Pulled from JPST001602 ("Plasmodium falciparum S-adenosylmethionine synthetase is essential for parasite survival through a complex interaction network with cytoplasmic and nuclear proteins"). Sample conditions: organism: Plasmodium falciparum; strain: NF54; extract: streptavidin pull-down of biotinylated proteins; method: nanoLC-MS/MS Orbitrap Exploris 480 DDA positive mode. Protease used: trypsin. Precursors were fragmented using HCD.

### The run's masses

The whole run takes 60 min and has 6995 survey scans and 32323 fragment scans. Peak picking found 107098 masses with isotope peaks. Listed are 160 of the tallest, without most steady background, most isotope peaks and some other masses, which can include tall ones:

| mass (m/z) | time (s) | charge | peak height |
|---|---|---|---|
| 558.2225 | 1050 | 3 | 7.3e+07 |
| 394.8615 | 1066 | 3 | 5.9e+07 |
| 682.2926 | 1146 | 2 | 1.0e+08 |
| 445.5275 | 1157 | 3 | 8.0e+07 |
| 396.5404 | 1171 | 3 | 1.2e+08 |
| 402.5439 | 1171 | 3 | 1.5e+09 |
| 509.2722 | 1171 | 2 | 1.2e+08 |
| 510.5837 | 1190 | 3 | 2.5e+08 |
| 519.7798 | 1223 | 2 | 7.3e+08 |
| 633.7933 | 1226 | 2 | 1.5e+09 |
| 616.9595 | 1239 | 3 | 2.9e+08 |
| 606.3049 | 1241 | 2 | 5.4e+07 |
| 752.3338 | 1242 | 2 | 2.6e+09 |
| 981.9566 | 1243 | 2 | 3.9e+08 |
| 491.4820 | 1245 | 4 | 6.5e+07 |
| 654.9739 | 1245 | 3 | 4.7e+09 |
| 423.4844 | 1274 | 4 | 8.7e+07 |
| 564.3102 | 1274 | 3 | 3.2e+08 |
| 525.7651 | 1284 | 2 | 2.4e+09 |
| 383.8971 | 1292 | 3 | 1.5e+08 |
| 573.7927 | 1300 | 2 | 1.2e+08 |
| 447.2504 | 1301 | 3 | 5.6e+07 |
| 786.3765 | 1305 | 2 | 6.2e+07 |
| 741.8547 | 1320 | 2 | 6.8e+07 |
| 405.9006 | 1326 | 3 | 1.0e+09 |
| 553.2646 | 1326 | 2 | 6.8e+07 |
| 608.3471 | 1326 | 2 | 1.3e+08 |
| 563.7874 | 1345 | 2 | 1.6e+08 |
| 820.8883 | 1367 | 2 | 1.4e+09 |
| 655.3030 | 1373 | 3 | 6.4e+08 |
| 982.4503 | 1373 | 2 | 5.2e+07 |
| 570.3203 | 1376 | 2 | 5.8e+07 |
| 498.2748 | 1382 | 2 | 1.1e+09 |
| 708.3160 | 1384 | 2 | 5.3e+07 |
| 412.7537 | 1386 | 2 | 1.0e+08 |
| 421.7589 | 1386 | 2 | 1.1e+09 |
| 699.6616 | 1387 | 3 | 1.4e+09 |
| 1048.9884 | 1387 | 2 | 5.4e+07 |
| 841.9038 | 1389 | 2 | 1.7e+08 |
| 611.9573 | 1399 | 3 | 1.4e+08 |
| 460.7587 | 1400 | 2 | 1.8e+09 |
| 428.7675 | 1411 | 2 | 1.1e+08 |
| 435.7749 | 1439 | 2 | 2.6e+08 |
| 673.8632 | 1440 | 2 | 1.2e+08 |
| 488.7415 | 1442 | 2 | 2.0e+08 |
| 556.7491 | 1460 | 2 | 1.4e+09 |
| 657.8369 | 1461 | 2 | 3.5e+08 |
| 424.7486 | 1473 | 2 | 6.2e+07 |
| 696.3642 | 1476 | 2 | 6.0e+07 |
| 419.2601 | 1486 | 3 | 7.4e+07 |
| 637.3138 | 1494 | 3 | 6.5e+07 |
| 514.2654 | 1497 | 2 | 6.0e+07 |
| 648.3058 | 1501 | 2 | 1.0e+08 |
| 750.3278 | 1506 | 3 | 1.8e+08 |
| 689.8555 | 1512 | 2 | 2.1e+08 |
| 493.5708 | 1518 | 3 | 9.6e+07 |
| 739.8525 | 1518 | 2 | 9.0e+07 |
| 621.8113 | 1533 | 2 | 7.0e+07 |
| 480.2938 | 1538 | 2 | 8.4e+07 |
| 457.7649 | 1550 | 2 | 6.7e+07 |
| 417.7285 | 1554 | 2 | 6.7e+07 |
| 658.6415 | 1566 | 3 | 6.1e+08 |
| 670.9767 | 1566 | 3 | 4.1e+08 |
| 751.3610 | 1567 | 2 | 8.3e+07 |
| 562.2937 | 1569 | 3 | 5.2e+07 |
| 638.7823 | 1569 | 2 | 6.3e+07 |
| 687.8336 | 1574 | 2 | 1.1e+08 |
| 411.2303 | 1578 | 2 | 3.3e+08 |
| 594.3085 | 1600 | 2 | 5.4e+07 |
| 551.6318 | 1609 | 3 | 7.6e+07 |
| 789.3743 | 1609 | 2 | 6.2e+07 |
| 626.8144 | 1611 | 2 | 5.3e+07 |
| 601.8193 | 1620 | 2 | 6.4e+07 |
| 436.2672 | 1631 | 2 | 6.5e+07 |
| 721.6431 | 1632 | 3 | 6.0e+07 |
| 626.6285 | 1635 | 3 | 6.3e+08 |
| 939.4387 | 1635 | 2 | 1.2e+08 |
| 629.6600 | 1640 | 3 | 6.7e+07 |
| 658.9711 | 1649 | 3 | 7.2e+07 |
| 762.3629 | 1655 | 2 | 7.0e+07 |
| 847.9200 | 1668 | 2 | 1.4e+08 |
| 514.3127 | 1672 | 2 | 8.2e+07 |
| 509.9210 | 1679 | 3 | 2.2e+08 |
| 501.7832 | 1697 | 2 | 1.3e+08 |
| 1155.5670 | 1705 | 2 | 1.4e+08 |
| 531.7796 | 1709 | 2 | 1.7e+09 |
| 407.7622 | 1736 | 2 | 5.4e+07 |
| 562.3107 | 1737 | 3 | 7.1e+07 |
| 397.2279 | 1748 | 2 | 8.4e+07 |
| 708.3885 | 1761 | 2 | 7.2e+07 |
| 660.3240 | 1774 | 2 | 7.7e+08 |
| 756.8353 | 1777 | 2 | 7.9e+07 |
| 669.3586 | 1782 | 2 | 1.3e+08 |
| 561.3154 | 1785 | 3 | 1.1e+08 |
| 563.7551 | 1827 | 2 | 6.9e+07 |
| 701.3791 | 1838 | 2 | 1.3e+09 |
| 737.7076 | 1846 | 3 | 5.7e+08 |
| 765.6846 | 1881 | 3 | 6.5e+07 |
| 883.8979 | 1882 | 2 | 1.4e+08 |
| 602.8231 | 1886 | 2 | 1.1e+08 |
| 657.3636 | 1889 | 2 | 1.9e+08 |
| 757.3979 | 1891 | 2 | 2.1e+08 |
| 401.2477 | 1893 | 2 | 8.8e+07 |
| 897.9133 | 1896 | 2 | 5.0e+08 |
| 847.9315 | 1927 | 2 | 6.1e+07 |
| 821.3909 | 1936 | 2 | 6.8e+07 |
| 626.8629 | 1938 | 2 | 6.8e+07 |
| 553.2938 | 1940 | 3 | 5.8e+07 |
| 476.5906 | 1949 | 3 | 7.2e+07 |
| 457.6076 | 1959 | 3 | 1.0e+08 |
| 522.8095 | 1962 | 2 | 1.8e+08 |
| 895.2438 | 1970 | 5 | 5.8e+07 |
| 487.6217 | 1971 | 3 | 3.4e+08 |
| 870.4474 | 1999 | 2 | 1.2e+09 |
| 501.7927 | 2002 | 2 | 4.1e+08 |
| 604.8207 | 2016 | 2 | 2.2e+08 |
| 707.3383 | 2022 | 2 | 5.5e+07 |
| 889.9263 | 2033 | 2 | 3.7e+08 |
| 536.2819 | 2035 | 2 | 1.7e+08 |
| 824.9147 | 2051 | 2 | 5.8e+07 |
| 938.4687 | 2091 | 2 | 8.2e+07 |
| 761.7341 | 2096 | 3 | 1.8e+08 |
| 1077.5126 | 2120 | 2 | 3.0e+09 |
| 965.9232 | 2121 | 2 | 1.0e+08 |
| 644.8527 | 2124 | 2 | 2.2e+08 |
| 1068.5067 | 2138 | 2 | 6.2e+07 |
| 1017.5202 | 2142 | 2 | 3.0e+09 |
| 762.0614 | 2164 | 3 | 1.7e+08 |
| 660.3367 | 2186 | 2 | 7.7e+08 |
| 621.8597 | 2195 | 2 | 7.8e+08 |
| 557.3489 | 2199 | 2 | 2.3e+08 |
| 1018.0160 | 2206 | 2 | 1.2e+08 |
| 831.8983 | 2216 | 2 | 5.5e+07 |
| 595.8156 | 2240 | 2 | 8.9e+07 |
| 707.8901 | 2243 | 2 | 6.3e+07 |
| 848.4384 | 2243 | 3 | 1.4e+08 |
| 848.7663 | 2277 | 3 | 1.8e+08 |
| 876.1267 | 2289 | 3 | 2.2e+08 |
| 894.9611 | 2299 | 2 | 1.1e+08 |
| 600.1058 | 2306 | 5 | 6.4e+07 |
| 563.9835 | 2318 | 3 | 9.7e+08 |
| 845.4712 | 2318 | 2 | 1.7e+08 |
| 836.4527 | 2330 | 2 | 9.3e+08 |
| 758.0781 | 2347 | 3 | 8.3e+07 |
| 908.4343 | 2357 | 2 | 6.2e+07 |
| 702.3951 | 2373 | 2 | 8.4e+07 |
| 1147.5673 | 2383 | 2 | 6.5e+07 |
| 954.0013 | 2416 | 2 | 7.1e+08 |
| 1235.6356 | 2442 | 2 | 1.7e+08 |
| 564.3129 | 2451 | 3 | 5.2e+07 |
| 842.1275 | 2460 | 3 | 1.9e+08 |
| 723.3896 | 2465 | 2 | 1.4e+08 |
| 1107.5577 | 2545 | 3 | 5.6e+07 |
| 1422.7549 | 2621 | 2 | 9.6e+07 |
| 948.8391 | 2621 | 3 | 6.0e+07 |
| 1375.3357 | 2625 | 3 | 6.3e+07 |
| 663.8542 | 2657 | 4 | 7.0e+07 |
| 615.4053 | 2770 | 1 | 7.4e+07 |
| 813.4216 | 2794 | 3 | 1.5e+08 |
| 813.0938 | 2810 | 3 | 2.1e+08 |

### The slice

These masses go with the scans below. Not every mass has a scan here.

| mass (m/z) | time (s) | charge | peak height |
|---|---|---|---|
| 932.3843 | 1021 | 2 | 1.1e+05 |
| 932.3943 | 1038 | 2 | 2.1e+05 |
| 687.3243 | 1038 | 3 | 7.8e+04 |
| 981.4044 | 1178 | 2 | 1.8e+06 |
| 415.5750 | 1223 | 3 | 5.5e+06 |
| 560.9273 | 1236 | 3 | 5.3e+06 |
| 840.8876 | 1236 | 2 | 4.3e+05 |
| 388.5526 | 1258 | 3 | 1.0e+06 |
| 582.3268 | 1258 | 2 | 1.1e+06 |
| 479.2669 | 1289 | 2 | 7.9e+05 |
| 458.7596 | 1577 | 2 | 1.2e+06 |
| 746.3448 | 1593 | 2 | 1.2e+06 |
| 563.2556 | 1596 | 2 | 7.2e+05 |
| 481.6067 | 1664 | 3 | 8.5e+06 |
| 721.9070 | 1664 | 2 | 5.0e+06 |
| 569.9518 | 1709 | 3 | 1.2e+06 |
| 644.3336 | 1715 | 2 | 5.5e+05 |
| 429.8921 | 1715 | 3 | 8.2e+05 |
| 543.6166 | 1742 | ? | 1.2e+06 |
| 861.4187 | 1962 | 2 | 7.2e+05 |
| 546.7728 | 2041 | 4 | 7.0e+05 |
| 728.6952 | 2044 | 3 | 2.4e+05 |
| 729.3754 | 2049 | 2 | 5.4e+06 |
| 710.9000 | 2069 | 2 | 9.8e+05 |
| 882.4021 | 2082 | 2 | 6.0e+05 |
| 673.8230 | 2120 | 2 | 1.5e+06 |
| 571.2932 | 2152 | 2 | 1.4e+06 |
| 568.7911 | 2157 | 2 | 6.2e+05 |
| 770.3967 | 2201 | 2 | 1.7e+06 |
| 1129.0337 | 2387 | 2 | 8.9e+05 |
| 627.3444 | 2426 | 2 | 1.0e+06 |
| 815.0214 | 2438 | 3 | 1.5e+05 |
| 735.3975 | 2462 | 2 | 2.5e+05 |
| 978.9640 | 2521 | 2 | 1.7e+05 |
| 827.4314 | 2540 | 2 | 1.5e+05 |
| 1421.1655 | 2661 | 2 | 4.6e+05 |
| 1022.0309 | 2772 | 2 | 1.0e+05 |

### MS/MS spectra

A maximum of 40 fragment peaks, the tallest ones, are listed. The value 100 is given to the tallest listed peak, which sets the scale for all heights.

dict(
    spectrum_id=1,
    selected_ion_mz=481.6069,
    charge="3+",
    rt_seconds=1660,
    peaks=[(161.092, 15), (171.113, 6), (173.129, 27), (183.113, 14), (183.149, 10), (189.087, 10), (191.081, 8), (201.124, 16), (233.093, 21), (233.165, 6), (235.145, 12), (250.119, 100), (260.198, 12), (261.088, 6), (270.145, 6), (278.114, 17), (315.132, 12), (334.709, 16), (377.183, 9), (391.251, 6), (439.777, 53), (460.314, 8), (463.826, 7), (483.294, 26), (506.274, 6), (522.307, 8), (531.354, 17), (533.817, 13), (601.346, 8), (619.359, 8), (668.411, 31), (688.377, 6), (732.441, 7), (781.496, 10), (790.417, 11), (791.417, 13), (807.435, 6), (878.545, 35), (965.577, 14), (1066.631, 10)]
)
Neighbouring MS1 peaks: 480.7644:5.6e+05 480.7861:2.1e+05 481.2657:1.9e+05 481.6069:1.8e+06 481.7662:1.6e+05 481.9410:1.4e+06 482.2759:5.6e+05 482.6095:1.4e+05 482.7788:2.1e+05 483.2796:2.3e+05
Interpreted peaks: y2 +IK 260.198; y4 +SL 460.314; y5 +A 531.354; y6 +H 668.411; y6(2+) 334.709; y7 +L 781.496; y7(2+) 391.251; y8 +P 878.545; y8(2+) 439.777; y9 +S 965.577; y9(2+) 483.294; y10 +T 1066.631; y10(2+) 533.817; b2 +NY 278.114; b3 +V 377.183; b2-17 261.088; a2 250.119; int TS-28 161.092; int VT-28 173.129; int VT-18 183.113; int TS 189.087; int VT 201.124; int PLHAS 506.274; int PLHASL 619.359
Match: NYVTSPLHASLIK
Confidence in the match: 99%

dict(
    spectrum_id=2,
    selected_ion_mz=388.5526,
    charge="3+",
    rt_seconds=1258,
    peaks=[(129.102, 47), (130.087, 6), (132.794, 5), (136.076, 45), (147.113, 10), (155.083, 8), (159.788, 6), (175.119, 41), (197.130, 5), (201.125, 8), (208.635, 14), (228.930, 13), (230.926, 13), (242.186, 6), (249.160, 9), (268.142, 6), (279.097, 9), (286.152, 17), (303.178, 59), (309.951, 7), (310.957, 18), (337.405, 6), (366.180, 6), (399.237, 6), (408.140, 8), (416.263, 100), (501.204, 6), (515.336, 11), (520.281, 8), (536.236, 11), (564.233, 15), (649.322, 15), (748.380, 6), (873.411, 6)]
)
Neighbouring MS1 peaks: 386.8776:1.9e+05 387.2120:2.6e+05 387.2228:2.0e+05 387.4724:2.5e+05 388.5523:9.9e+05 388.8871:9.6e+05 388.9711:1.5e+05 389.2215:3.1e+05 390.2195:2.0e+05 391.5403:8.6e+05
Interpreted peaks: y1 +R 175.119; y2 +Q 303.178; y3 +I 416.263; y3(2+) 208.635; y4 +V 515.336; b2 +LK 242.186; b4 +YD 520.281; b5 +E 649.322; b6 +V 748.380; y2-17 286.152; y3-17 399.237; b6-17(2+) 366.180; int YD 279.097; int YDE 408.140; int KYDE 536.236; imm. Y 136.076
Match: LKYDEVIQR
Confidence in the match: 98%

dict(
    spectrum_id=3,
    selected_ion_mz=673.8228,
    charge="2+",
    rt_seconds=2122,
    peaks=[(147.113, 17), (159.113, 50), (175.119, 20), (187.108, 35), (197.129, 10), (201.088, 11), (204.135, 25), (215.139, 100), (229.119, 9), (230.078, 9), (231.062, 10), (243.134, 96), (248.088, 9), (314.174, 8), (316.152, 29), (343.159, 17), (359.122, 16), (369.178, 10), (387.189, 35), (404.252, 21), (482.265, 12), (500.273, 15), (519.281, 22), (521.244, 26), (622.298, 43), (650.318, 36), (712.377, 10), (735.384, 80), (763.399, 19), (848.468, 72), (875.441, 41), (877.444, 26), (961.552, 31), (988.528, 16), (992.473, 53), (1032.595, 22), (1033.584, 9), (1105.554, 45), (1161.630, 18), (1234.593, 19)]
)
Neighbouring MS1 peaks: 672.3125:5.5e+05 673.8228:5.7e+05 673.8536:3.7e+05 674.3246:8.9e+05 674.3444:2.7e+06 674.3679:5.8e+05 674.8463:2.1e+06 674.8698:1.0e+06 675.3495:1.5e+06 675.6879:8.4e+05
Interpreted peaks: y1 +R 175.119; y5 712.377; y6 +Y 875.441; y7 +I 988.528; b2 +DD 231.062; b3 +Q 359.122
Match: DDQIYNYFLR
Confidence in the match: 90%
Probable co-eluting peptide: IEIDNLMDSIGK [z=2] - y1 147.113; y2 204.135; b2 243.134; y4 404.252; y5 519.281; y6 650.318; y7 763.399; y8 877.444; y9 992.473; y10 1105.554; y11 1234.593

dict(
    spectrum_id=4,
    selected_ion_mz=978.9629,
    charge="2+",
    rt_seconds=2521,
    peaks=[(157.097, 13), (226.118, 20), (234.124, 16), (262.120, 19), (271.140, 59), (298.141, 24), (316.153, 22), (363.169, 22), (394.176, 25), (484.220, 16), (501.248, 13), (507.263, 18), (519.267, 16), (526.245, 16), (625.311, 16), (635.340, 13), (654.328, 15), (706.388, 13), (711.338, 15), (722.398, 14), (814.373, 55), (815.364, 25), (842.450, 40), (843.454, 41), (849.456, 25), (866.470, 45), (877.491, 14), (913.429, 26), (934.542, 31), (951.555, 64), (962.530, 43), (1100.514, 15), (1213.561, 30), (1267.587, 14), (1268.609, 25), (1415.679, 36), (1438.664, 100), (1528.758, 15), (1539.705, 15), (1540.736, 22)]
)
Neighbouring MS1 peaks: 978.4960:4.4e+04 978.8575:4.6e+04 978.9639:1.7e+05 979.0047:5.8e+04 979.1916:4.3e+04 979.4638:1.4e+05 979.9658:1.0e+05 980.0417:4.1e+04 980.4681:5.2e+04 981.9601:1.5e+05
Interpreted peaks: y3 +C[Carbamidomethyl]SK 394.176; y4 +L 507.263; y5 +F 654.328; y7 +VC[Carbamidomethyl] 913.429; y9 +NW 1213.561; y11 +PQ 1438.664; y12 +T 1539.705; b2 +GV 157.097; b3 +N 271.140; b5-18 501.248; int NFT 363.169; int PQNW 526.245; int PQNWV 625.311
Match: GVNFTPQNWVC[Carbamidomethyl]FLC[Carbamidomethyl]SK
Confidence in the match: 99%

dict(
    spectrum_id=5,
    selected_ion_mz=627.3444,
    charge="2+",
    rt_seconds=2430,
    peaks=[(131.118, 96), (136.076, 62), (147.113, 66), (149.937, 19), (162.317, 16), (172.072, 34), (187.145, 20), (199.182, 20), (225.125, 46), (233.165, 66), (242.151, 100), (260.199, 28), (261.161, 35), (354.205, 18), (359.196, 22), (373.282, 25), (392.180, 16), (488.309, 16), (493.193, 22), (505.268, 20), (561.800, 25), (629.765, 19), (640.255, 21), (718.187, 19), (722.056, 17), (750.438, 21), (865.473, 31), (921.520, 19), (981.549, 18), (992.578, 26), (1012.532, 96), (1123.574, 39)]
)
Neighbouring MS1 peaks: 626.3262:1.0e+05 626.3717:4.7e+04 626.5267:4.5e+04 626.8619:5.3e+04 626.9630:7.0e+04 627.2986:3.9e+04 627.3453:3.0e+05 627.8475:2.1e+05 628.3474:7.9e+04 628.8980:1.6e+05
Interpreted peaks: y1 +K 147.113; y2 +I 260.199; y3 +L 373.282; y4 +D 488.309; y6 +VY 750.438; y7 +D 865.473; y8 +F 1012.532; b2 +IQ 242.151; y9-17 1123.574; y9-18(2+) 561.800; b2-17 225.125; int YDL 392.180; int DVYD 493.193; int YDLI 505.268; imm. Y 136.076
Match: IQFDVYDLIK
Confidence in the match: 99%

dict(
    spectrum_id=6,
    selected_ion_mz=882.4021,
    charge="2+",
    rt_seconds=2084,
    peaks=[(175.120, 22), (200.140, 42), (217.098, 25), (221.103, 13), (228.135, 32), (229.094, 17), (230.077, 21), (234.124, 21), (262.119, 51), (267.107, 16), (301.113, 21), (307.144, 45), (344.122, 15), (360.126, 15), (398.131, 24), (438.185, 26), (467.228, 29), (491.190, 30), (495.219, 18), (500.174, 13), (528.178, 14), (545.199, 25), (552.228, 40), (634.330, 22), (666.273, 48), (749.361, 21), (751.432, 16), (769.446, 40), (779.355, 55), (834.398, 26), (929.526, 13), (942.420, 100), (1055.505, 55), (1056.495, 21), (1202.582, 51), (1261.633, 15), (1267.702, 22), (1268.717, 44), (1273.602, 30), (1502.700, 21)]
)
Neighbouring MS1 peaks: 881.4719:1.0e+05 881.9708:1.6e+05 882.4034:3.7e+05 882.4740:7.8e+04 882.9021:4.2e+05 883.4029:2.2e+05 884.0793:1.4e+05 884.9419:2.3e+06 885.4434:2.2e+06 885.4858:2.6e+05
Interpreted peaks: y2 +C[Carbamidomethyl]K 307.144; y3 +M 438.185; y4 +N 552.228; y5 +N 666.273; y6 +L 779.355; y7 +Y 942.420; y8 +L 1055.505; y9 +F 1202.582; y10 +A 1273.602; b2 +FN 262.119; b4 +ND 491.190; b5-17 545.199; a2 234.124; int LN-28 200.140; int LN 228.135; int NN 229.094; int ND 230.077; int NDA 301.113; int NND 344.122
Match: FNNDAFLYLNNMC[Carbamidomethyl]K
Confidence in the match: 99%

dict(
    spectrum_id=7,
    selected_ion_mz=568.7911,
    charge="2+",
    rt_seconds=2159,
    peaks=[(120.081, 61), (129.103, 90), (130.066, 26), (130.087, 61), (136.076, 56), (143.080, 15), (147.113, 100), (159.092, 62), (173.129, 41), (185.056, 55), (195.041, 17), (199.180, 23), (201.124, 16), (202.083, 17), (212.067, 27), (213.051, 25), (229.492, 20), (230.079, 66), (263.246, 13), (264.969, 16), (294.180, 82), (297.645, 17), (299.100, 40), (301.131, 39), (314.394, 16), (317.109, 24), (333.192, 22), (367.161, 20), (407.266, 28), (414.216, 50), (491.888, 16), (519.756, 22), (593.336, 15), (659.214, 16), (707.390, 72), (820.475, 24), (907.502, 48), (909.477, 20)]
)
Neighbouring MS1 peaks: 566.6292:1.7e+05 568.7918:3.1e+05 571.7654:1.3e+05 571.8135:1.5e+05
Interpreted peaks: y1 +K 147.113; y2 +F 294.180; y3 +I 407.266; y4 +W 593.336; y5 +N 707.390; y6 +I 820.475; y7 +S 907.502; b2 +DN 230.079; b3 +S 317.109; y1-18 129.103; y1-17 130.087; b2-18 212.067; b2-17 213.051; b3-18 299.100; a2 202.083; int SI-28 173.129; int SI 201.124; int NW 301.131; int INW 414.216; imm. F 120.081; imm. W 159.092
Match: DNSINWIFK
Confidence in the match: 99%

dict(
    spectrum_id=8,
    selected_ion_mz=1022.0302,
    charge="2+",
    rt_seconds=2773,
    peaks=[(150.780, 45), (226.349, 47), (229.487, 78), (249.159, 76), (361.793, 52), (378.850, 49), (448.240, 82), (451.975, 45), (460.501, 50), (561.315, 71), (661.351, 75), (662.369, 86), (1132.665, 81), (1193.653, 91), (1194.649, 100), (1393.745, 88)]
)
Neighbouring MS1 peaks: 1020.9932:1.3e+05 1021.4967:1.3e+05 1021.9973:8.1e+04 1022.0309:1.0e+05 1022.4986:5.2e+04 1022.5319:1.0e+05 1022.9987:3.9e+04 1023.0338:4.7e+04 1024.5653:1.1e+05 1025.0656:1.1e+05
Interpreted peaks: y4 448.240; y5 +I 561.315; y10 1193.653; y12 +SI 1393.745; a2 249.159; y10 13C 1194.649
Match: IYQNMSIYIENLISDVK
Confidence in the match: 90%

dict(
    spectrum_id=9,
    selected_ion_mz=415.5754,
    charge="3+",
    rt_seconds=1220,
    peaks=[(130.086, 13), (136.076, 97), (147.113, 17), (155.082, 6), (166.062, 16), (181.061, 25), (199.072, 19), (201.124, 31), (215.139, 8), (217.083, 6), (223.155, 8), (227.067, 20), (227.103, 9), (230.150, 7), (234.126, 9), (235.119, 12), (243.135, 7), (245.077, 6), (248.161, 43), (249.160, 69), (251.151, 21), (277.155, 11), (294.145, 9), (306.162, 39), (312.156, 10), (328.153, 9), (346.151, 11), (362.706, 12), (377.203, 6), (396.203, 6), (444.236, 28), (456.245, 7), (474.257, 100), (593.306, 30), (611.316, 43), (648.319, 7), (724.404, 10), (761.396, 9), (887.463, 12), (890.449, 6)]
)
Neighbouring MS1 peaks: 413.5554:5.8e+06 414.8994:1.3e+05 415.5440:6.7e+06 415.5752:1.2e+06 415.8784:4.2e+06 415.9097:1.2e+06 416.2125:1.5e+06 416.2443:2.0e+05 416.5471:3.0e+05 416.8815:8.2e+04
Interpreted peaks: y1 +K 147.113; y5 648.319; y6 +I 761.396; y7 +E 890.449; y1-17 130.086
Match: LKLEIDEEKK
Confidence in the match: 90%
Probable co-eluting peptide: EDIYIHPETK [z=3] - b2 245.077; y2 248.161; y3 377.203; y4 474.257; y5 611.316; y7 887.463

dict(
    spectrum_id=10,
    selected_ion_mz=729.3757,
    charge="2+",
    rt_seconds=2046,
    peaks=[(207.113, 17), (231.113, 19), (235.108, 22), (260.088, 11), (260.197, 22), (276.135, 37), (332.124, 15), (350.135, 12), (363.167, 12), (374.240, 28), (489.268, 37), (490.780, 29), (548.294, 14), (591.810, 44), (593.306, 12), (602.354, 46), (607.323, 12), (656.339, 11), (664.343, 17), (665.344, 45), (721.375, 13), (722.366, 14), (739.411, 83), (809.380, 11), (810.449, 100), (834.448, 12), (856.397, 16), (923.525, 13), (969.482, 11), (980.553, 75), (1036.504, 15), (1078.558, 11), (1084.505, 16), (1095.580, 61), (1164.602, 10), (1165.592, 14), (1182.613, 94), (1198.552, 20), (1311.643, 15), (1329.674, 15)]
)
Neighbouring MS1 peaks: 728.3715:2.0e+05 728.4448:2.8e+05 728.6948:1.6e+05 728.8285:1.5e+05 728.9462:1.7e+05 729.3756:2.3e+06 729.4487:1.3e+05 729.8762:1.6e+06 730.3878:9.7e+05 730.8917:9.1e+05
Interpreted peaks: y2 +LK 260.197; y3 +N 374.240; y4 +D 489.268; y5 +I 602.354; b8 856.397; b9 +I 969.482; b10 +D 1084.505; b11 +N 1198.552; b12 +L 1311.643
Match: DIDPNSITIDNLK
Confidence in the match: 90%

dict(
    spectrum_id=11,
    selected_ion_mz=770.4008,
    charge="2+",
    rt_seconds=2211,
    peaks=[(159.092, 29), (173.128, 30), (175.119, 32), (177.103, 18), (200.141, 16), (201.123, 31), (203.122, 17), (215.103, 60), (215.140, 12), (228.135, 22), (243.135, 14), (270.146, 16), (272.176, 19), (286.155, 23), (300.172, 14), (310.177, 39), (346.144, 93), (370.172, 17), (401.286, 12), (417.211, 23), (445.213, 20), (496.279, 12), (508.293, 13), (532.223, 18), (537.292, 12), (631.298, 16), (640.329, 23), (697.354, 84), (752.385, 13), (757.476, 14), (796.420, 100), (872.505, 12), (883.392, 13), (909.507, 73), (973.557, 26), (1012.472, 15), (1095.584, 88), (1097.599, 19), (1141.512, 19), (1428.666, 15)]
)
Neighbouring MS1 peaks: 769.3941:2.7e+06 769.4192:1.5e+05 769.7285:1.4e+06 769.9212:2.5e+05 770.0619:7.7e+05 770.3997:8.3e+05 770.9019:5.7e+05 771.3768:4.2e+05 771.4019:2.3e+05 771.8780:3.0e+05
Interpreted peaks: y2 +YK 310.177; y4 +SV 496.279; y6 +GS 640.329; y7 +G 697.354; y8 +V 796.420; y9 +I 909.507; y10 +W 1095.584; b2 +VD 215.103; b3 +M 346.144; b4 +V 445.213; b5 +W 631.298; int WI-28 272.176; int VW 286.155; int WI 300.172; int DMVW 532.223; imm. W 159.092
Match: VDMVWIVGGSSVYK
Confidence in the match: 99%
Probable co-eluting peptide: ISSLEEMFEIESK [z=2] - b2 201.123; y6 752.385; y8 1012.472; y9 1141.512; y12 1428.666

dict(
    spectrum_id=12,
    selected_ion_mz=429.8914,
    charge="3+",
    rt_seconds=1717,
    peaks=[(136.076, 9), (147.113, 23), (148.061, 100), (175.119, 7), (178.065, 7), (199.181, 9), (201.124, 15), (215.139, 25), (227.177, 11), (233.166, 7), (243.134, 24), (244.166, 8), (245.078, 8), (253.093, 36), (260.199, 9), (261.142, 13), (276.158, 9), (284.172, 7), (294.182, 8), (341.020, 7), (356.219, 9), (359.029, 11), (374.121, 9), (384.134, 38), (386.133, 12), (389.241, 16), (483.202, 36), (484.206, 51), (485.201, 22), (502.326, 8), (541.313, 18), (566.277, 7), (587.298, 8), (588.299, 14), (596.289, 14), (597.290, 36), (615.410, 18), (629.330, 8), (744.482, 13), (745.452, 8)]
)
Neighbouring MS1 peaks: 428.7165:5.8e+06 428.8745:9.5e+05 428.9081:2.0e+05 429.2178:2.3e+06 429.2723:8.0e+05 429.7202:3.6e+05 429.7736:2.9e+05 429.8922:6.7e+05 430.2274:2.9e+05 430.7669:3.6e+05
Interpreted peaks: y1 +K 147.113; y2 +H 284.172; y5 +GSL 541.313
Match: FDEELLGSLHK
Confidence in the match: 90%
Probable co-eluting peptide: ELLILEK [z=2] - b2 243.134; y2 276.158; b3 356.219; y3 389.241; y4 502.326; y5 615.410

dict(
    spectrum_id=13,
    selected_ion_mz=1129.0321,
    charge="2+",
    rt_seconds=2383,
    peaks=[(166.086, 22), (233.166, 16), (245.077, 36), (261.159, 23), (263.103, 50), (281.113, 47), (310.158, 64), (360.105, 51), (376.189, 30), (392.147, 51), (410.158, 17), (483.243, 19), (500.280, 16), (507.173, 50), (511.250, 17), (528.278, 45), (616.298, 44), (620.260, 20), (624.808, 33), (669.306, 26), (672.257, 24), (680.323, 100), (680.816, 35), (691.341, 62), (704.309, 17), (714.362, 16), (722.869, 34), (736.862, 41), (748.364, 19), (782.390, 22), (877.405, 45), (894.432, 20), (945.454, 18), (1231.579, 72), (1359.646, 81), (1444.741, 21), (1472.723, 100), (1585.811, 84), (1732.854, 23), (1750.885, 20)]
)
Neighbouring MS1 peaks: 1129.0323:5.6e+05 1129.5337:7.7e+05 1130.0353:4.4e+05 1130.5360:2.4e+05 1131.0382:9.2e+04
Interpreted peaks: y1 +F 166.086; y2 +D 281.113; y3 +E 410.158; y5 +FD 672.257; b5 528.278; b6 +Y 691.341; b7 +G 748.364; b8 +E 877.405; b9 +K[Biotin] 1231.579; b9(2+) 616.298; b10 +Q 1359.646; b10(2+) 680.323; b11 +I 1472.723; b11(2+) 736.862; b12 +L 1585.811; y2-18 263.103; y3-18 392.147; y4-18 507.173; b5-17 511.250; a5 500.280; int LF-28 233.166; int DE 245.077; int LF 261.159; int DED 360.105; int LFD 376.189; int K[Biotin]Q 483.243; int GEK[Biotin]Q 669.306; int YGEK[Biotin] 704.309
Match: KGENVYGEK[Biotin]QILFDEDF
Confidence in the match: 90%

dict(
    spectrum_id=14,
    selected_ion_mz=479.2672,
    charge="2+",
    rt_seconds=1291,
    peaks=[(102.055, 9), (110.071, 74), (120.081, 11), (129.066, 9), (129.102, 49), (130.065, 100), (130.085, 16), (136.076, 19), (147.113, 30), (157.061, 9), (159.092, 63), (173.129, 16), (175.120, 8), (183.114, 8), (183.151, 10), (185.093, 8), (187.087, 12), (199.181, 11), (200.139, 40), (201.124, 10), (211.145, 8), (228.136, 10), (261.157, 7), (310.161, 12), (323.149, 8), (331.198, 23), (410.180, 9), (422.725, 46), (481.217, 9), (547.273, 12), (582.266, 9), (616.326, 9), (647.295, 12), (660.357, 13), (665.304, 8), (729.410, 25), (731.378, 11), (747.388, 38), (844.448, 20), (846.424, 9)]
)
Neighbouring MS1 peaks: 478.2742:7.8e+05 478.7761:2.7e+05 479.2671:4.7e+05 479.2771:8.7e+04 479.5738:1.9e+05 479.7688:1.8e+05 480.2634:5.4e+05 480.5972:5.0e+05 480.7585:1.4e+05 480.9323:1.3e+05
Interpreted peaks: y1 +K 147.113; y3 +PS 331.198; y5 +SE 547.273; y6 +I 660.357; y7 +S 747.388; y8 +P 844.448; y8(2+) 422.725; b2 +LP 211.145; y1-18 129.102; y1-17 130.085; a2 183.151; imm. E 102.055
Match: LPSISEPSK
Confidence in the match: 99%

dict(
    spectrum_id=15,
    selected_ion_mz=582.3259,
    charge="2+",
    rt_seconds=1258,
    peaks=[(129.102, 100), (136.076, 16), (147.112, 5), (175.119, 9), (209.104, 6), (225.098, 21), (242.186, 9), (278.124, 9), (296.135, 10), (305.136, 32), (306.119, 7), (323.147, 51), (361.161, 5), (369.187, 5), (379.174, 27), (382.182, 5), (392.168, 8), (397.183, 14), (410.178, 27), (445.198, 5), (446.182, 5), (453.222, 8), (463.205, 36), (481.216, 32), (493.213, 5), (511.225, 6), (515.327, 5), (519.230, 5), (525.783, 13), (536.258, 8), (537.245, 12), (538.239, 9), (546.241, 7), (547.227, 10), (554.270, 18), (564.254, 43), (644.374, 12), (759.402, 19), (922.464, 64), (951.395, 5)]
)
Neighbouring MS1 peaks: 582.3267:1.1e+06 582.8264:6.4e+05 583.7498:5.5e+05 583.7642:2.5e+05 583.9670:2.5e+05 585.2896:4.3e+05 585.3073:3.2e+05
The same neutral mass as scan 2, at another charge and at about the same time. Recurring here: scan 2's b2, y1 and y4.
Interpreted peaks: y1 +R 175.119; y4 +VIQ 515.327; y5 +E 644.374; y6 +D 759.402; y7 +Y 922.464; y8(2+) +K 525.783; b2 +LK 242.186; y7-17(2+) 453.222; imm. Y 136.076
Match: LKYDEVIQR
Confidence in the match: 98%

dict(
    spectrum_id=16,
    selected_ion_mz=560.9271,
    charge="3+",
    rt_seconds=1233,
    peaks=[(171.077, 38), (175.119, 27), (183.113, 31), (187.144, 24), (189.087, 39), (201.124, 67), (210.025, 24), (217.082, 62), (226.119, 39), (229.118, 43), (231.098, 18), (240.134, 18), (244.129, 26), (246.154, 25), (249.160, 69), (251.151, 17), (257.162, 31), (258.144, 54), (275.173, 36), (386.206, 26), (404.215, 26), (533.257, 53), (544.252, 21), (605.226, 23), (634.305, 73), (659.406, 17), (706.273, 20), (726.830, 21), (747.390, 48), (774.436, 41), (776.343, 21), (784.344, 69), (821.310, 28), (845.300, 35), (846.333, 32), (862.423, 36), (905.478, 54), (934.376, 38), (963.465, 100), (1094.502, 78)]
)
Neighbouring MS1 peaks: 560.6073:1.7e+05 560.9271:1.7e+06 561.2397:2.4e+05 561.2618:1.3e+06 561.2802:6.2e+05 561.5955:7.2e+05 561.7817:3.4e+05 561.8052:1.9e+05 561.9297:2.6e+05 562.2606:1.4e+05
Interpreted peaks: y2 +QK 275.173; y3 +E 404.215; y4 +E 533.257; y5 +T 634.305; y6 +L 747.390; y7 +D 862.423; y8 +T 963.465; y9 +M 1094.502; y12(2+) +DDK 726.830; y13(2+) +D 784.344; b2 +ID 229.118; b8 934.376; y2-18 257.162; y2-17 258.144; y3-18 386.206; a2 201.124; int TD-28 189.087; int TD 217.082; int TE 231.098; int DK 244.129
Match: IDDDKMTDLTEEQK
Confidence in the match: 99%

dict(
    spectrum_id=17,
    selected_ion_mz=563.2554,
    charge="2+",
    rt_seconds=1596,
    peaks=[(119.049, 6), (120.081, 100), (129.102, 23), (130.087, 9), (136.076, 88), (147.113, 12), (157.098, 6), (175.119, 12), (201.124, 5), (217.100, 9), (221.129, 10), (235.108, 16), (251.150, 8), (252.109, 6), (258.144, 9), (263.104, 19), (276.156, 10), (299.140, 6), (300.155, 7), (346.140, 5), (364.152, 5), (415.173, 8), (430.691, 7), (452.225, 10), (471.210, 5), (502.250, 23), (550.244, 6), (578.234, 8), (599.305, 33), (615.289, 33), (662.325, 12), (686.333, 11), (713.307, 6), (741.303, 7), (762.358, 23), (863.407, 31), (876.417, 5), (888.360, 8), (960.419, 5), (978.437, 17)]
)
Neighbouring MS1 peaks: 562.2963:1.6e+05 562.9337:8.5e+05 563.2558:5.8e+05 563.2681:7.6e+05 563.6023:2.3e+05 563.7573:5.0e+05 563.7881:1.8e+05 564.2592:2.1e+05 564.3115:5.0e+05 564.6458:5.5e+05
Interpreted peaks: y1 +R 175.119; y3 +NY 452.225; y4 +Y 615.289; y5 +F 762.358; y6 +T 863.407; y7 +D 978.437; b2 +FD 263.104; b3 +T 364.152; y7-18 960.419; b3-18 346.140; a2 235.108; imm. F 120.081; imm. Y 136.076
Match: FDTFYNYR
Confidence in the match: 99%
Probable co-eluting peptide: YYNHYFLSPPEEK [z=3] - y1 147.113; y2 276.156; y4 502.250; b4 578.234; y5 599.305; y6 686.333; b5 741.303

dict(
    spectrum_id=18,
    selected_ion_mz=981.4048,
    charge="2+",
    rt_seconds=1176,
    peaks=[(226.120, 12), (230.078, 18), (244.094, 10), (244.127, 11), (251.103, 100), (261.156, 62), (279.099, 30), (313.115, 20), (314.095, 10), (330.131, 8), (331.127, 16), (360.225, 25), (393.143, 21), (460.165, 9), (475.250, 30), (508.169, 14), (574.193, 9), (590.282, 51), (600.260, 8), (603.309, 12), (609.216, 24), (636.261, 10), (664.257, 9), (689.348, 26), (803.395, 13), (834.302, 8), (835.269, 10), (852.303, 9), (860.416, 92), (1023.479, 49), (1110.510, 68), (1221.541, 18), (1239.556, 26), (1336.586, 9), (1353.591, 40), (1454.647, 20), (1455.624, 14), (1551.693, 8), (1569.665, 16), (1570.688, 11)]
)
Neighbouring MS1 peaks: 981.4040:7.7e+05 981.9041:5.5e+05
Interpreted peaks: y2 +NK 261.156; y3 +V 360.225; y4 +D 475.250; y5 +D 590.282; y6 +V 689.348; y7 +N 803.395; y8 +G 860.416; y9 +Y 1023.479; y10 +S 1110.510; y11 +E 1239.556; y12 +N 1353.591; y13 +T 1454.647; y14 +D 1569.665; b2 +DY 279.099; b3 +N 393.143; b4 +D 508.169; b5 +T 609.216; b7 +NE 852.303; y2-17 244.127; y11-18 1221.541; b7-18 834.302; b7-17 835.269; a2 251.103; int ND 230.078; int NE 244.094; int NDT-18 313.115; int VDD 330.131; int NDT 331.127
Match: DYNDTNESYGNVDDVNK
Confidence in the match: 99%

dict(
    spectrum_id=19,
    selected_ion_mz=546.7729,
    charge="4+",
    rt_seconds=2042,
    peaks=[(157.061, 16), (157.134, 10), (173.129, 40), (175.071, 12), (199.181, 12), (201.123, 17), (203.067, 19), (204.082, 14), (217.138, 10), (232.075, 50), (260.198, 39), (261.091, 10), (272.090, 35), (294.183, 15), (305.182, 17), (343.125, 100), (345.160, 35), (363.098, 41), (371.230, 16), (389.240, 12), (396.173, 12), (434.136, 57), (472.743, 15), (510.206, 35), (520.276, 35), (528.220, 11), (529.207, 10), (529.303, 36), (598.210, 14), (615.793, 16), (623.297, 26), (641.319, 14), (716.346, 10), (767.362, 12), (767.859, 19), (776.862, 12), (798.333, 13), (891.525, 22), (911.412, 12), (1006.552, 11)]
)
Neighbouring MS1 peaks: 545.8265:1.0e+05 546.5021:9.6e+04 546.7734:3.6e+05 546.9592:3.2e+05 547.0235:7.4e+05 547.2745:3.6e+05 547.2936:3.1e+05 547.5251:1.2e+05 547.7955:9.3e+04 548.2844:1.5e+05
Interpreted peaks: y2 +LK 260.198; y3 +E 389.240; y4 +M 520.276; y10(2+) 615.793; b4 528.220; y3-18 371.230; b3-18 396.173; b4-18 510.206; b5-18 623.297; b13-18(2+) 767.362; b13-17(2+) 767.859
Match: EFHNILSIHEDTDLMELK
Confidence in the match: 90%

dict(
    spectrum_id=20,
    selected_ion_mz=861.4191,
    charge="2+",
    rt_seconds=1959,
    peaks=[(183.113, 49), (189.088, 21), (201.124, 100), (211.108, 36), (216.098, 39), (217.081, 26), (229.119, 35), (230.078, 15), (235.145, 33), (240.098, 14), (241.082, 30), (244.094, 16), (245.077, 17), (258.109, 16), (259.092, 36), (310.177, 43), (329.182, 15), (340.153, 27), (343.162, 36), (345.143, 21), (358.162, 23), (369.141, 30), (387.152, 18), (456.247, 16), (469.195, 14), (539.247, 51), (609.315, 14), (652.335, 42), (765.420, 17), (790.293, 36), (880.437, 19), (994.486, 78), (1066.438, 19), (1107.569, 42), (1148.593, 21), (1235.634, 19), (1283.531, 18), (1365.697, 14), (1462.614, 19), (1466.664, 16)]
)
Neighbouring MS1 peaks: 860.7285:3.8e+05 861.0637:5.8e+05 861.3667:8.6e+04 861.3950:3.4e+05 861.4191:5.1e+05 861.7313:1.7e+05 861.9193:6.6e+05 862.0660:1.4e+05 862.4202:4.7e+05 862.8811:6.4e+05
Interpreted peaks: y2 +YK 310.177; y4 +ND 539.247; y5 +I 652.335; y6 +I 765.420; y7 +D 880.437; y8 +N 994.486; y9 +I 1107.569; y10 +Q 1235.634; b2 +EV 229.119; b3 +E 358.162; y10-18(2+) 609.315; b2-18 211.108; b3-18 340.153; b4-18 469.195; a2 201.124; int ND 230.078; int EQ-18 240.098; int EE-18 241.082; int EQ 258.109; int EE 259.092; int IND 343.162; int EEQ-18 369.141; int EEQ 387.152; int INDI 456.247
Match: EVEEQINDIINDYK
Confidence in the match: 99%

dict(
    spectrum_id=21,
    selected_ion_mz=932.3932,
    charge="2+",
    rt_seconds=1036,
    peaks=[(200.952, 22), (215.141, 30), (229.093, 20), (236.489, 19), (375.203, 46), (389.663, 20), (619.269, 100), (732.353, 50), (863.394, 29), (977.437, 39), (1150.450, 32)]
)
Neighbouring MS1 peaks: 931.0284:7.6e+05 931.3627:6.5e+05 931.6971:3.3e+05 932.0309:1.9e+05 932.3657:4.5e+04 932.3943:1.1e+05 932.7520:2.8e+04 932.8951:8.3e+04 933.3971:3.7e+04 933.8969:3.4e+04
Interpreted peaks: y3 +NNK 375.203; y5 +DE 619.269; y6 +I 732.353; y7 +M 863.394; y8 +N 977.437; int NN 229.093
Match: LSDDNNNNNMIDENNK
Confidence in the match: 90%

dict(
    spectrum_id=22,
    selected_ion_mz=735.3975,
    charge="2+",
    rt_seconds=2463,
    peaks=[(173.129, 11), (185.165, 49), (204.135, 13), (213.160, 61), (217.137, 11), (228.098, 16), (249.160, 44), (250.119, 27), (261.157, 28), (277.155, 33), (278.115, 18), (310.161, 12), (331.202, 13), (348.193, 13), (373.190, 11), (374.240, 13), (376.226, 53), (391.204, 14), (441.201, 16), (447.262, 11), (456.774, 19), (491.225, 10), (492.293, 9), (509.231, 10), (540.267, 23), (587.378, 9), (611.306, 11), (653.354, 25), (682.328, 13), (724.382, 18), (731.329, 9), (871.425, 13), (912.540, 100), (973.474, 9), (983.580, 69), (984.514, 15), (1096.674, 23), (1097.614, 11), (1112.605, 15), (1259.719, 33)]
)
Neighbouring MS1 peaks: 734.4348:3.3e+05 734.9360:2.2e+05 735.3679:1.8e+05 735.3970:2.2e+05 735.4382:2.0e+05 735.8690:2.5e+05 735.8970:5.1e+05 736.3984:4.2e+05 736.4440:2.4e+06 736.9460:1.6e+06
Interpreted peaks: y7 871.425; y8 +I 984.514; y9 +I 1097.614; b3 +MLQ 373.190; a2 217.137
Match: MLQIIFTDIYGR
Confidence in the match: 90%

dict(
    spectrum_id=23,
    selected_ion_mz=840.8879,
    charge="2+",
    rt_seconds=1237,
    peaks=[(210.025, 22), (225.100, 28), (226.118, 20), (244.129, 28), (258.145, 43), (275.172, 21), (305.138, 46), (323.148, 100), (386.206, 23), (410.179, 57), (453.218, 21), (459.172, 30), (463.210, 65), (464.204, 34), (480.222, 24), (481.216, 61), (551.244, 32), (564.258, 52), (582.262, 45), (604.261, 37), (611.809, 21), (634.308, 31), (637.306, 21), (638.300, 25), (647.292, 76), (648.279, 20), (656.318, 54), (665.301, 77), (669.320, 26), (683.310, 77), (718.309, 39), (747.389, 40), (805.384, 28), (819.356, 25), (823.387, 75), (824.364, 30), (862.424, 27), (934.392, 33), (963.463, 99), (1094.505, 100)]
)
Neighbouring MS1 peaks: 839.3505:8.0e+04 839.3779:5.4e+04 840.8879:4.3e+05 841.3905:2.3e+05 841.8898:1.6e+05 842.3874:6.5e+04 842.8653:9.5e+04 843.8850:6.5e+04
Same neutral mass as scan 16, in a different charge state and at about the same time. The peaks in common include that scan's b8, y2, y5, y6, y7, y8 and y9.
Interpreted peaks: y2 +QK 275.172; y5 +TEE 634.308; y6 +L 747.389; y7 +D 862.424; y8 +T 963.463; y9 +M 1094.505; y10(2+) +K 611.809; y11(2+) +D 669.320; b4 459.172; b6 +KM 718.309; b7 +T 819.356; b7(2+) 410.179; b8 +D 934.392; y2-17 258.145; y3-18 386.206
Match: IDDDKMTDLTEEQK
Confidence in the match: 99%

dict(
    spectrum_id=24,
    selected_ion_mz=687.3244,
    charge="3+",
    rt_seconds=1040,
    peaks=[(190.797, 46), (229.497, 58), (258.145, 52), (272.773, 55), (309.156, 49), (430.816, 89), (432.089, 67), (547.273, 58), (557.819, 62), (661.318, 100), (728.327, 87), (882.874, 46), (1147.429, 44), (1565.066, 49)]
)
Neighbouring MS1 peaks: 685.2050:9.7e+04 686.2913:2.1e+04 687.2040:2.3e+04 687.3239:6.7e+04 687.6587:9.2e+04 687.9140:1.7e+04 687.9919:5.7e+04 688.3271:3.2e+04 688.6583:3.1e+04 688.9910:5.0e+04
Interpreted peaks: y5 547.273; y6 +N 661.318; b2 +KE 258.145; b6 728.327
Match: KENNNQVETDNLNGDVEK
Confidence in the match: 60%

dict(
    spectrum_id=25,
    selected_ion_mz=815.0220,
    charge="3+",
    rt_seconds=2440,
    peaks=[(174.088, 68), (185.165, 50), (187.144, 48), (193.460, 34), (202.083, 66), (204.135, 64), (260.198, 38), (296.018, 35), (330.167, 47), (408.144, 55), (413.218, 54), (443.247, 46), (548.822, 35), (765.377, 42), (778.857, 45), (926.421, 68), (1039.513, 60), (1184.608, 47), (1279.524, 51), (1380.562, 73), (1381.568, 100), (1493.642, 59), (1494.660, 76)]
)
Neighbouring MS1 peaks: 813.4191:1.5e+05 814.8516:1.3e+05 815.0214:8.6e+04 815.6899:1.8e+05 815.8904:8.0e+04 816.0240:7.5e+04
Interpreted peaks: y3 +HEK 413.218; y10 1279.524; y11 +T 1380.562; y12 +L 1493.642; b2 +NS 202.083; a2 174.088; y11 13C 1381.568
Match: NSC[Carbamidomethyl]SIASMVLTTEC[Carbamidomethyl]MMVDHEK
Confidence in the match: 90%

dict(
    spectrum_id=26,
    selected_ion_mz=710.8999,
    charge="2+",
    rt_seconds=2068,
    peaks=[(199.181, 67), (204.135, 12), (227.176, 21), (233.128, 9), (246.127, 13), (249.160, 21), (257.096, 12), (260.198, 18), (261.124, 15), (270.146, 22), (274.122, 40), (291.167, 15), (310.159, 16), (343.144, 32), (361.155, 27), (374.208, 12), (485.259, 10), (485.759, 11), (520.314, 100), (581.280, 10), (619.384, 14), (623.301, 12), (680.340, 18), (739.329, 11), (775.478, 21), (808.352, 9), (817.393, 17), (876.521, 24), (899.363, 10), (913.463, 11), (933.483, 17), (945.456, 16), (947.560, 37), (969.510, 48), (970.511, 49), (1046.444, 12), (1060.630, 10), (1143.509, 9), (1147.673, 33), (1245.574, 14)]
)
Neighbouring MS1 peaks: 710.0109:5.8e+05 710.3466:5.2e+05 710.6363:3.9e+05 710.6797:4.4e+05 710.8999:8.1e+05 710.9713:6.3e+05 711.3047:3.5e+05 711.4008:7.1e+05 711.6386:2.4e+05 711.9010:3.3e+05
Interpreted peaks: y2 +LK 260.198; y4 +PY 520.314; y5 +V 619.384; y7 +GV 775.478; y8 +T 876.521; y9 +A 947.560; y11 +SI 1147.673; b2 +LC[Carbamidomethyl] 274.122; b3 +S 361.155; b3-18 343.144; a2 246.127; int PY-28 233.128; int PY 261.124; int PYL 374.208
Match: LC[Carbamidomethyl]SIATGVVPYLK
Confidence in the match: 99%

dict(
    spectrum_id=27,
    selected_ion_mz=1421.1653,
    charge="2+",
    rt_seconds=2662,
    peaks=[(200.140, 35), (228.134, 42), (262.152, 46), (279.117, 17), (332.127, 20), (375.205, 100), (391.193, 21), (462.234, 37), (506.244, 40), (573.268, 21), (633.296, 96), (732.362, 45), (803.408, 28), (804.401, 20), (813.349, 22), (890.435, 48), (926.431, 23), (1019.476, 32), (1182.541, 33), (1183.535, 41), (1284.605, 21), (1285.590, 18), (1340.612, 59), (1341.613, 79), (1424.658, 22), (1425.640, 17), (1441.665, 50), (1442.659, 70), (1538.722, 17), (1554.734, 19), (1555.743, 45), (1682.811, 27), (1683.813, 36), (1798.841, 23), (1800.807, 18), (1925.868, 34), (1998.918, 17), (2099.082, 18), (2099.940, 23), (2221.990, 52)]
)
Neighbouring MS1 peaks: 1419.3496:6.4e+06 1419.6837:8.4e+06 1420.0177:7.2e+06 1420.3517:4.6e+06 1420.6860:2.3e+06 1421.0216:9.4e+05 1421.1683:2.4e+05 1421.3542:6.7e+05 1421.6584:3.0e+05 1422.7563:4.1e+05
Interpreted peaks: y6 813.349; y7 +I 926.431; y16(2+) 1019.476; y18 +PS 2221.990; b2 +NI 228.134; b3 +F 375.205; b4 +M 506.244; b7 +LPS 803.408; a2 200.140
Match: NIFMLPSLYTNDNDYIINEEYMK selected as M+1
Confidence in the match: 90%

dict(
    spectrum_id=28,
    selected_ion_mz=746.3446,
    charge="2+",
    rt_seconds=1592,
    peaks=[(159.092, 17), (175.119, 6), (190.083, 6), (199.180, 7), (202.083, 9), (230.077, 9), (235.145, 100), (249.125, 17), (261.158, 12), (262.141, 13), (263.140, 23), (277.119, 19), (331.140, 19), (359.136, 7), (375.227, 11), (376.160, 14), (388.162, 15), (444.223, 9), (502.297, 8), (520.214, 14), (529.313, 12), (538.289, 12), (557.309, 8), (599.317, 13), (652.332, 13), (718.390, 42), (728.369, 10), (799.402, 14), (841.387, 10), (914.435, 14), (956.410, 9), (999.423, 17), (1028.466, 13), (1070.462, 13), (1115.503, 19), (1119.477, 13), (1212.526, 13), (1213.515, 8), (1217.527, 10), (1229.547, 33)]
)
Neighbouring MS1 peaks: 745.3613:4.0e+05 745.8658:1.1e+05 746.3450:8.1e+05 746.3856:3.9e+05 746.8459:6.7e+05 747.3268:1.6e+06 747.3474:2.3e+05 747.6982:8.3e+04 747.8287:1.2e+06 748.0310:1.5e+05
Interpreted peaks: y2 +DK 262.141; y3 +L 375.227; y4 +Y 538.289; y5 +N 652.332; y6 +F 799.402; y7 +D 914.435; y8 +N 1028.466; y9 +S 1115.503; y10 +N 1229.547; b2 +YV 263.140; b10-18 1212.526; b10-17 1213.515; a2 235.145; int NS 202.083; int ND 230.077
Match: YVNSNDFNYLDK
Confidence in the match: 99%

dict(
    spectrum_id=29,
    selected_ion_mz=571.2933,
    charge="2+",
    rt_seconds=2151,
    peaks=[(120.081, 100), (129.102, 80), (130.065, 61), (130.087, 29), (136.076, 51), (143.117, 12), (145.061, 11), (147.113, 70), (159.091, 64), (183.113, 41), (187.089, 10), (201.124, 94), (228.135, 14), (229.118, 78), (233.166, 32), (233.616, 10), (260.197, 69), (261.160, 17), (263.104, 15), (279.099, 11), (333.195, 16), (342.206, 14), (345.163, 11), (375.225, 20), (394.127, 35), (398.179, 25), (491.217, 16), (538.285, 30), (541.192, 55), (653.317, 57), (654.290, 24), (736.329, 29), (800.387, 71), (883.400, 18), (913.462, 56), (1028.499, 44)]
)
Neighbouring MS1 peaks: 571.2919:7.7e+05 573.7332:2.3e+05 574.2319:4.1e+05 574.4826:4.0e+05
Interpreted peaks: y1 +K 147.113; y2 +I 260.197; y3 +D 375.225; y4 +Y 538.285; y5 +D 653.317; y6 +F 800.387; y7 +L 913.462; y8 +D 1028.499; b2 +LD 229.118; b3 +L 342.206; y1-18 129.102; y1-17 130.087; a2 201.124; int LF-28 233.166; int LF 261.160; int FD 263.104; int DY 279.099; int DYD 394.127; int DLFD 491.217; int FDYD 541.192; imm. F 120.081; imm. Y 136.076
Match: LDLFDYDIK
Confidence in the match: 99%

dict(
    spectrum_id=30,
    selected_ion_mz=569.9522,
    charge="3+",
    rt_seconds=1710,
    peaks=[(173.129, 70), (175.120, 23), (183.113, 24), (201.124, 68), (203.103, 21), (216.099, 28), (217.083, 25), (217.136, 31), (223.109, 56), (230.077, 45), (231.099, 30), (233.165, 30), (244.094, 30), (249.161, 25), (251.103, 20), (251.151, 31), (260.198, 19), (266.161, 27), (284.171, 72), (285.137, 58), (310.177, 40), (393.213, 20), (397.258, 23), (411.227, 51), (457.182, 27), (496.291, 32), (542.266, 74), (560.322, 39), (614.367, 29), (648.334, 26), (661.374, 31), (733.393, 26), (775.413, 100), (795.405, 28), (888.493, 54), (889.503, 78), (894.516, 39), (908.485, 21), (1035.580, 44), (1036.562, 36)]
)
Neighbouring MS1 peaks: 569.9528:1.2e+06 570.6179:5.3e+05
Interpreted peaks: y2 +HK 284.171; y3 +L 397.258; y4 +Y 560.322; y5 +T 661.374; y6 +N 775.413; y7 +L 888.493; y8 +F 1035.580; b2 +VT 201.124; y2-18 266.161; b2-18 183.113; a2 173.129
Match: VTNDNEFLNTYLHK
Confidence in the match: 99%

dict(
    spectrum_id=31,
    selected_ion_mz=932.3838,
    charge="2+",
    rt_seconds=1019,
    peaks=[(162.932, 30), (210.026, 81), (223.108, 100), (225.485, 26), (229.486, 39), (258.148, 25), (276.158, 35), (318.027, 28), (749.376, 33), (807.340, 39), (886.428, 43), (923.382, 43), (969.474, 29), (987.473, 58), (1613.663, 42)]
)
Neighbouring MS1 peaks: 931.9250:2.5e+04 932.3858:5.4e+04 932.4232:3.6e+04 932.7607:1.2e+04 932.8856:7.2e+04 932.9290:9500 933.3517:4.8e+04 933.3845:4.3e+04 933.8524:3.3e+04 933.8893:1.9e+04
Interpreted peaks: -
Match: no reliable match

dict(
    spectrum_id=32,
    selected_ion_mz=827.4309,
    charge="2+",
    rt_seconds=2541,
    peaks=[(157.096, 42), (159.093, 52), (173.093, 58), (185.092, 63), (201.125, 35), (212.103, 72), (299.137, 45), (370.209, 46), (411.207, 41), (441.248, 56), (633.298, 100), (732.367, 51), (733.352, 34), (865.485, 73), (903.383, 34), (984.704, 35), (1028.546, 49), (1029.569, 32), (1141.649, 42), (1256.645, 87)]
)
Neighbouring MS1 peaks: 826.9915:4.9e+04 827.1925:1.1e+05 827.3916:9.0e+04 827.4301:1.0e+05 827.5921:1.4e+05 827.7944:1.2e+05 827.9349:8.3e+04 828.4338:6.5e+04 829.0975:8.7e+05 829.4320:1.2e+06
Interpreted peaks: y3 +FFK 441.248; y7 865.485; y8 +Y 1028.546; y9 +L 1141.649; y10 +D 1256.645; b2 +SP 185.092; b3 +N 299.137; a2 157.096; int PN 212.103
Match: SPNVDLYPDLVFFK
Confidence in the match: 99%

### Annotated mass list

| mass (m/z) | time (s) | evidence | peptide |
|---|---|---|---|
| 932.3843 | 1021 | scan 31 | no label |
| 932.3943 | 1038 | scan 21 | LSDDNNNNNMIDENNK |
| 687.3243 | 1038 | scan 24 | KENNNQVETDNLNGDVEK (uncertain) |
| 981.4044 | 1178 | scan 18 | DYNDTNESYGNVDDVNK |
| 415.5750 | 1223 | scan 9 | LKLEIDEEKK |
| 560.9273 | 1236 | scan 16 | IDDDKMTDLTEEQK |
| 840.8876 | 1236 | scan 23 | IDDDKMTDLTEEQK |
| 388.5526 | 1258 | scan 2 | LKYDEVIQR |
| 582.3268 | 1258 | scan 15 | LKYDEVIQR |
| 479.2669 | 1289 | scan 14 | LPSISEPSK |
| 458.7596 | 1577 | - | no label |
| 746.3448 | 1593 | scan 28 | YVNSNDFNYLDK |
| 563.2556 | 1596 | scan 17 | FDTFYNYR |
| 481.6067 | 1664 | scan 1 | NYVTSPLHASLIK |
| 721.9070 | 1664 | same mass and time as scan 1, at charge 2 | NYVTSPLHASLIK |
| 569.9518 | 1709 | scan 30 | VTNDNEFLNTYLHK |
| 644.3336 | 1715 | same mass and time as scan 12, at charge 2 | FDEELLGSLHK |
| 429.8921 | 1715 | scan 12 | FDEELLGSLHK |
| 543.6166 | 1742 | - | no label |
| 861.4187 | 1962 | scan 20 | EVEEQINDIINDYK |
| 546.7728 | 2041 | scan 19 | EFHNILSIHEDTDLMELK |
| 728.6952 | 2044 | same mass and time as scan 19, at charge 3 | EFHNILSIHEDTDLMELK |
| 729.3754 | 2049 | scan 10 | DIDPNSITIDNLK |
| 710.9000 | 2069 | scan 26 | LC[Carbamidomethyl]SIATGVVPYLK |
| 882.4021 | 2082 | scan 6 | FNNDAFLYLNNMC[Carbamidomethyl]K |
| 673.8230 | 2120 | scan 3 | DDQIYNYFLR |
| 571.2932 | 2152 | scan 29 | LDLFDYDIK |
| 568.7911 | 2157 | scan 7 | DNSINWIFK |
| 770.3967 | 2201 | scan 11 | VDMVWIVGGSSVYK |
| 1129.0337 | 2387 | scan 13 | KGENVYGEK[Biotin]QILFDEDF |
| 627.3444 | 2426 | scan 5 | IQFDVYDLIK |
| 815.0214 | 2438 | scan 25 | NSC[Carbamidomethyl]SIASMVLTTEC[Carbamidomethyl]MMVDHEK |
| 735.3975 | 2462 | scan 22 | MLQIIFTDIYGR |
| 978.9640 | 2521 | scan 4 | GVNFTPQNWVC[Carbamidomethyl]FLC[Carbamidomethyl]SK |
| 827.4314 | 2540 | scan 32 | SPNVDLYPDLVFFK |
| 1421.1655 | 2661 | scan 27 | NIFMLPSLYTNDNDYIINEEYMK selected as M+1 |
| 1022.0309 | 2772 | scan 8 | IYQNMSIYIENLISDVK |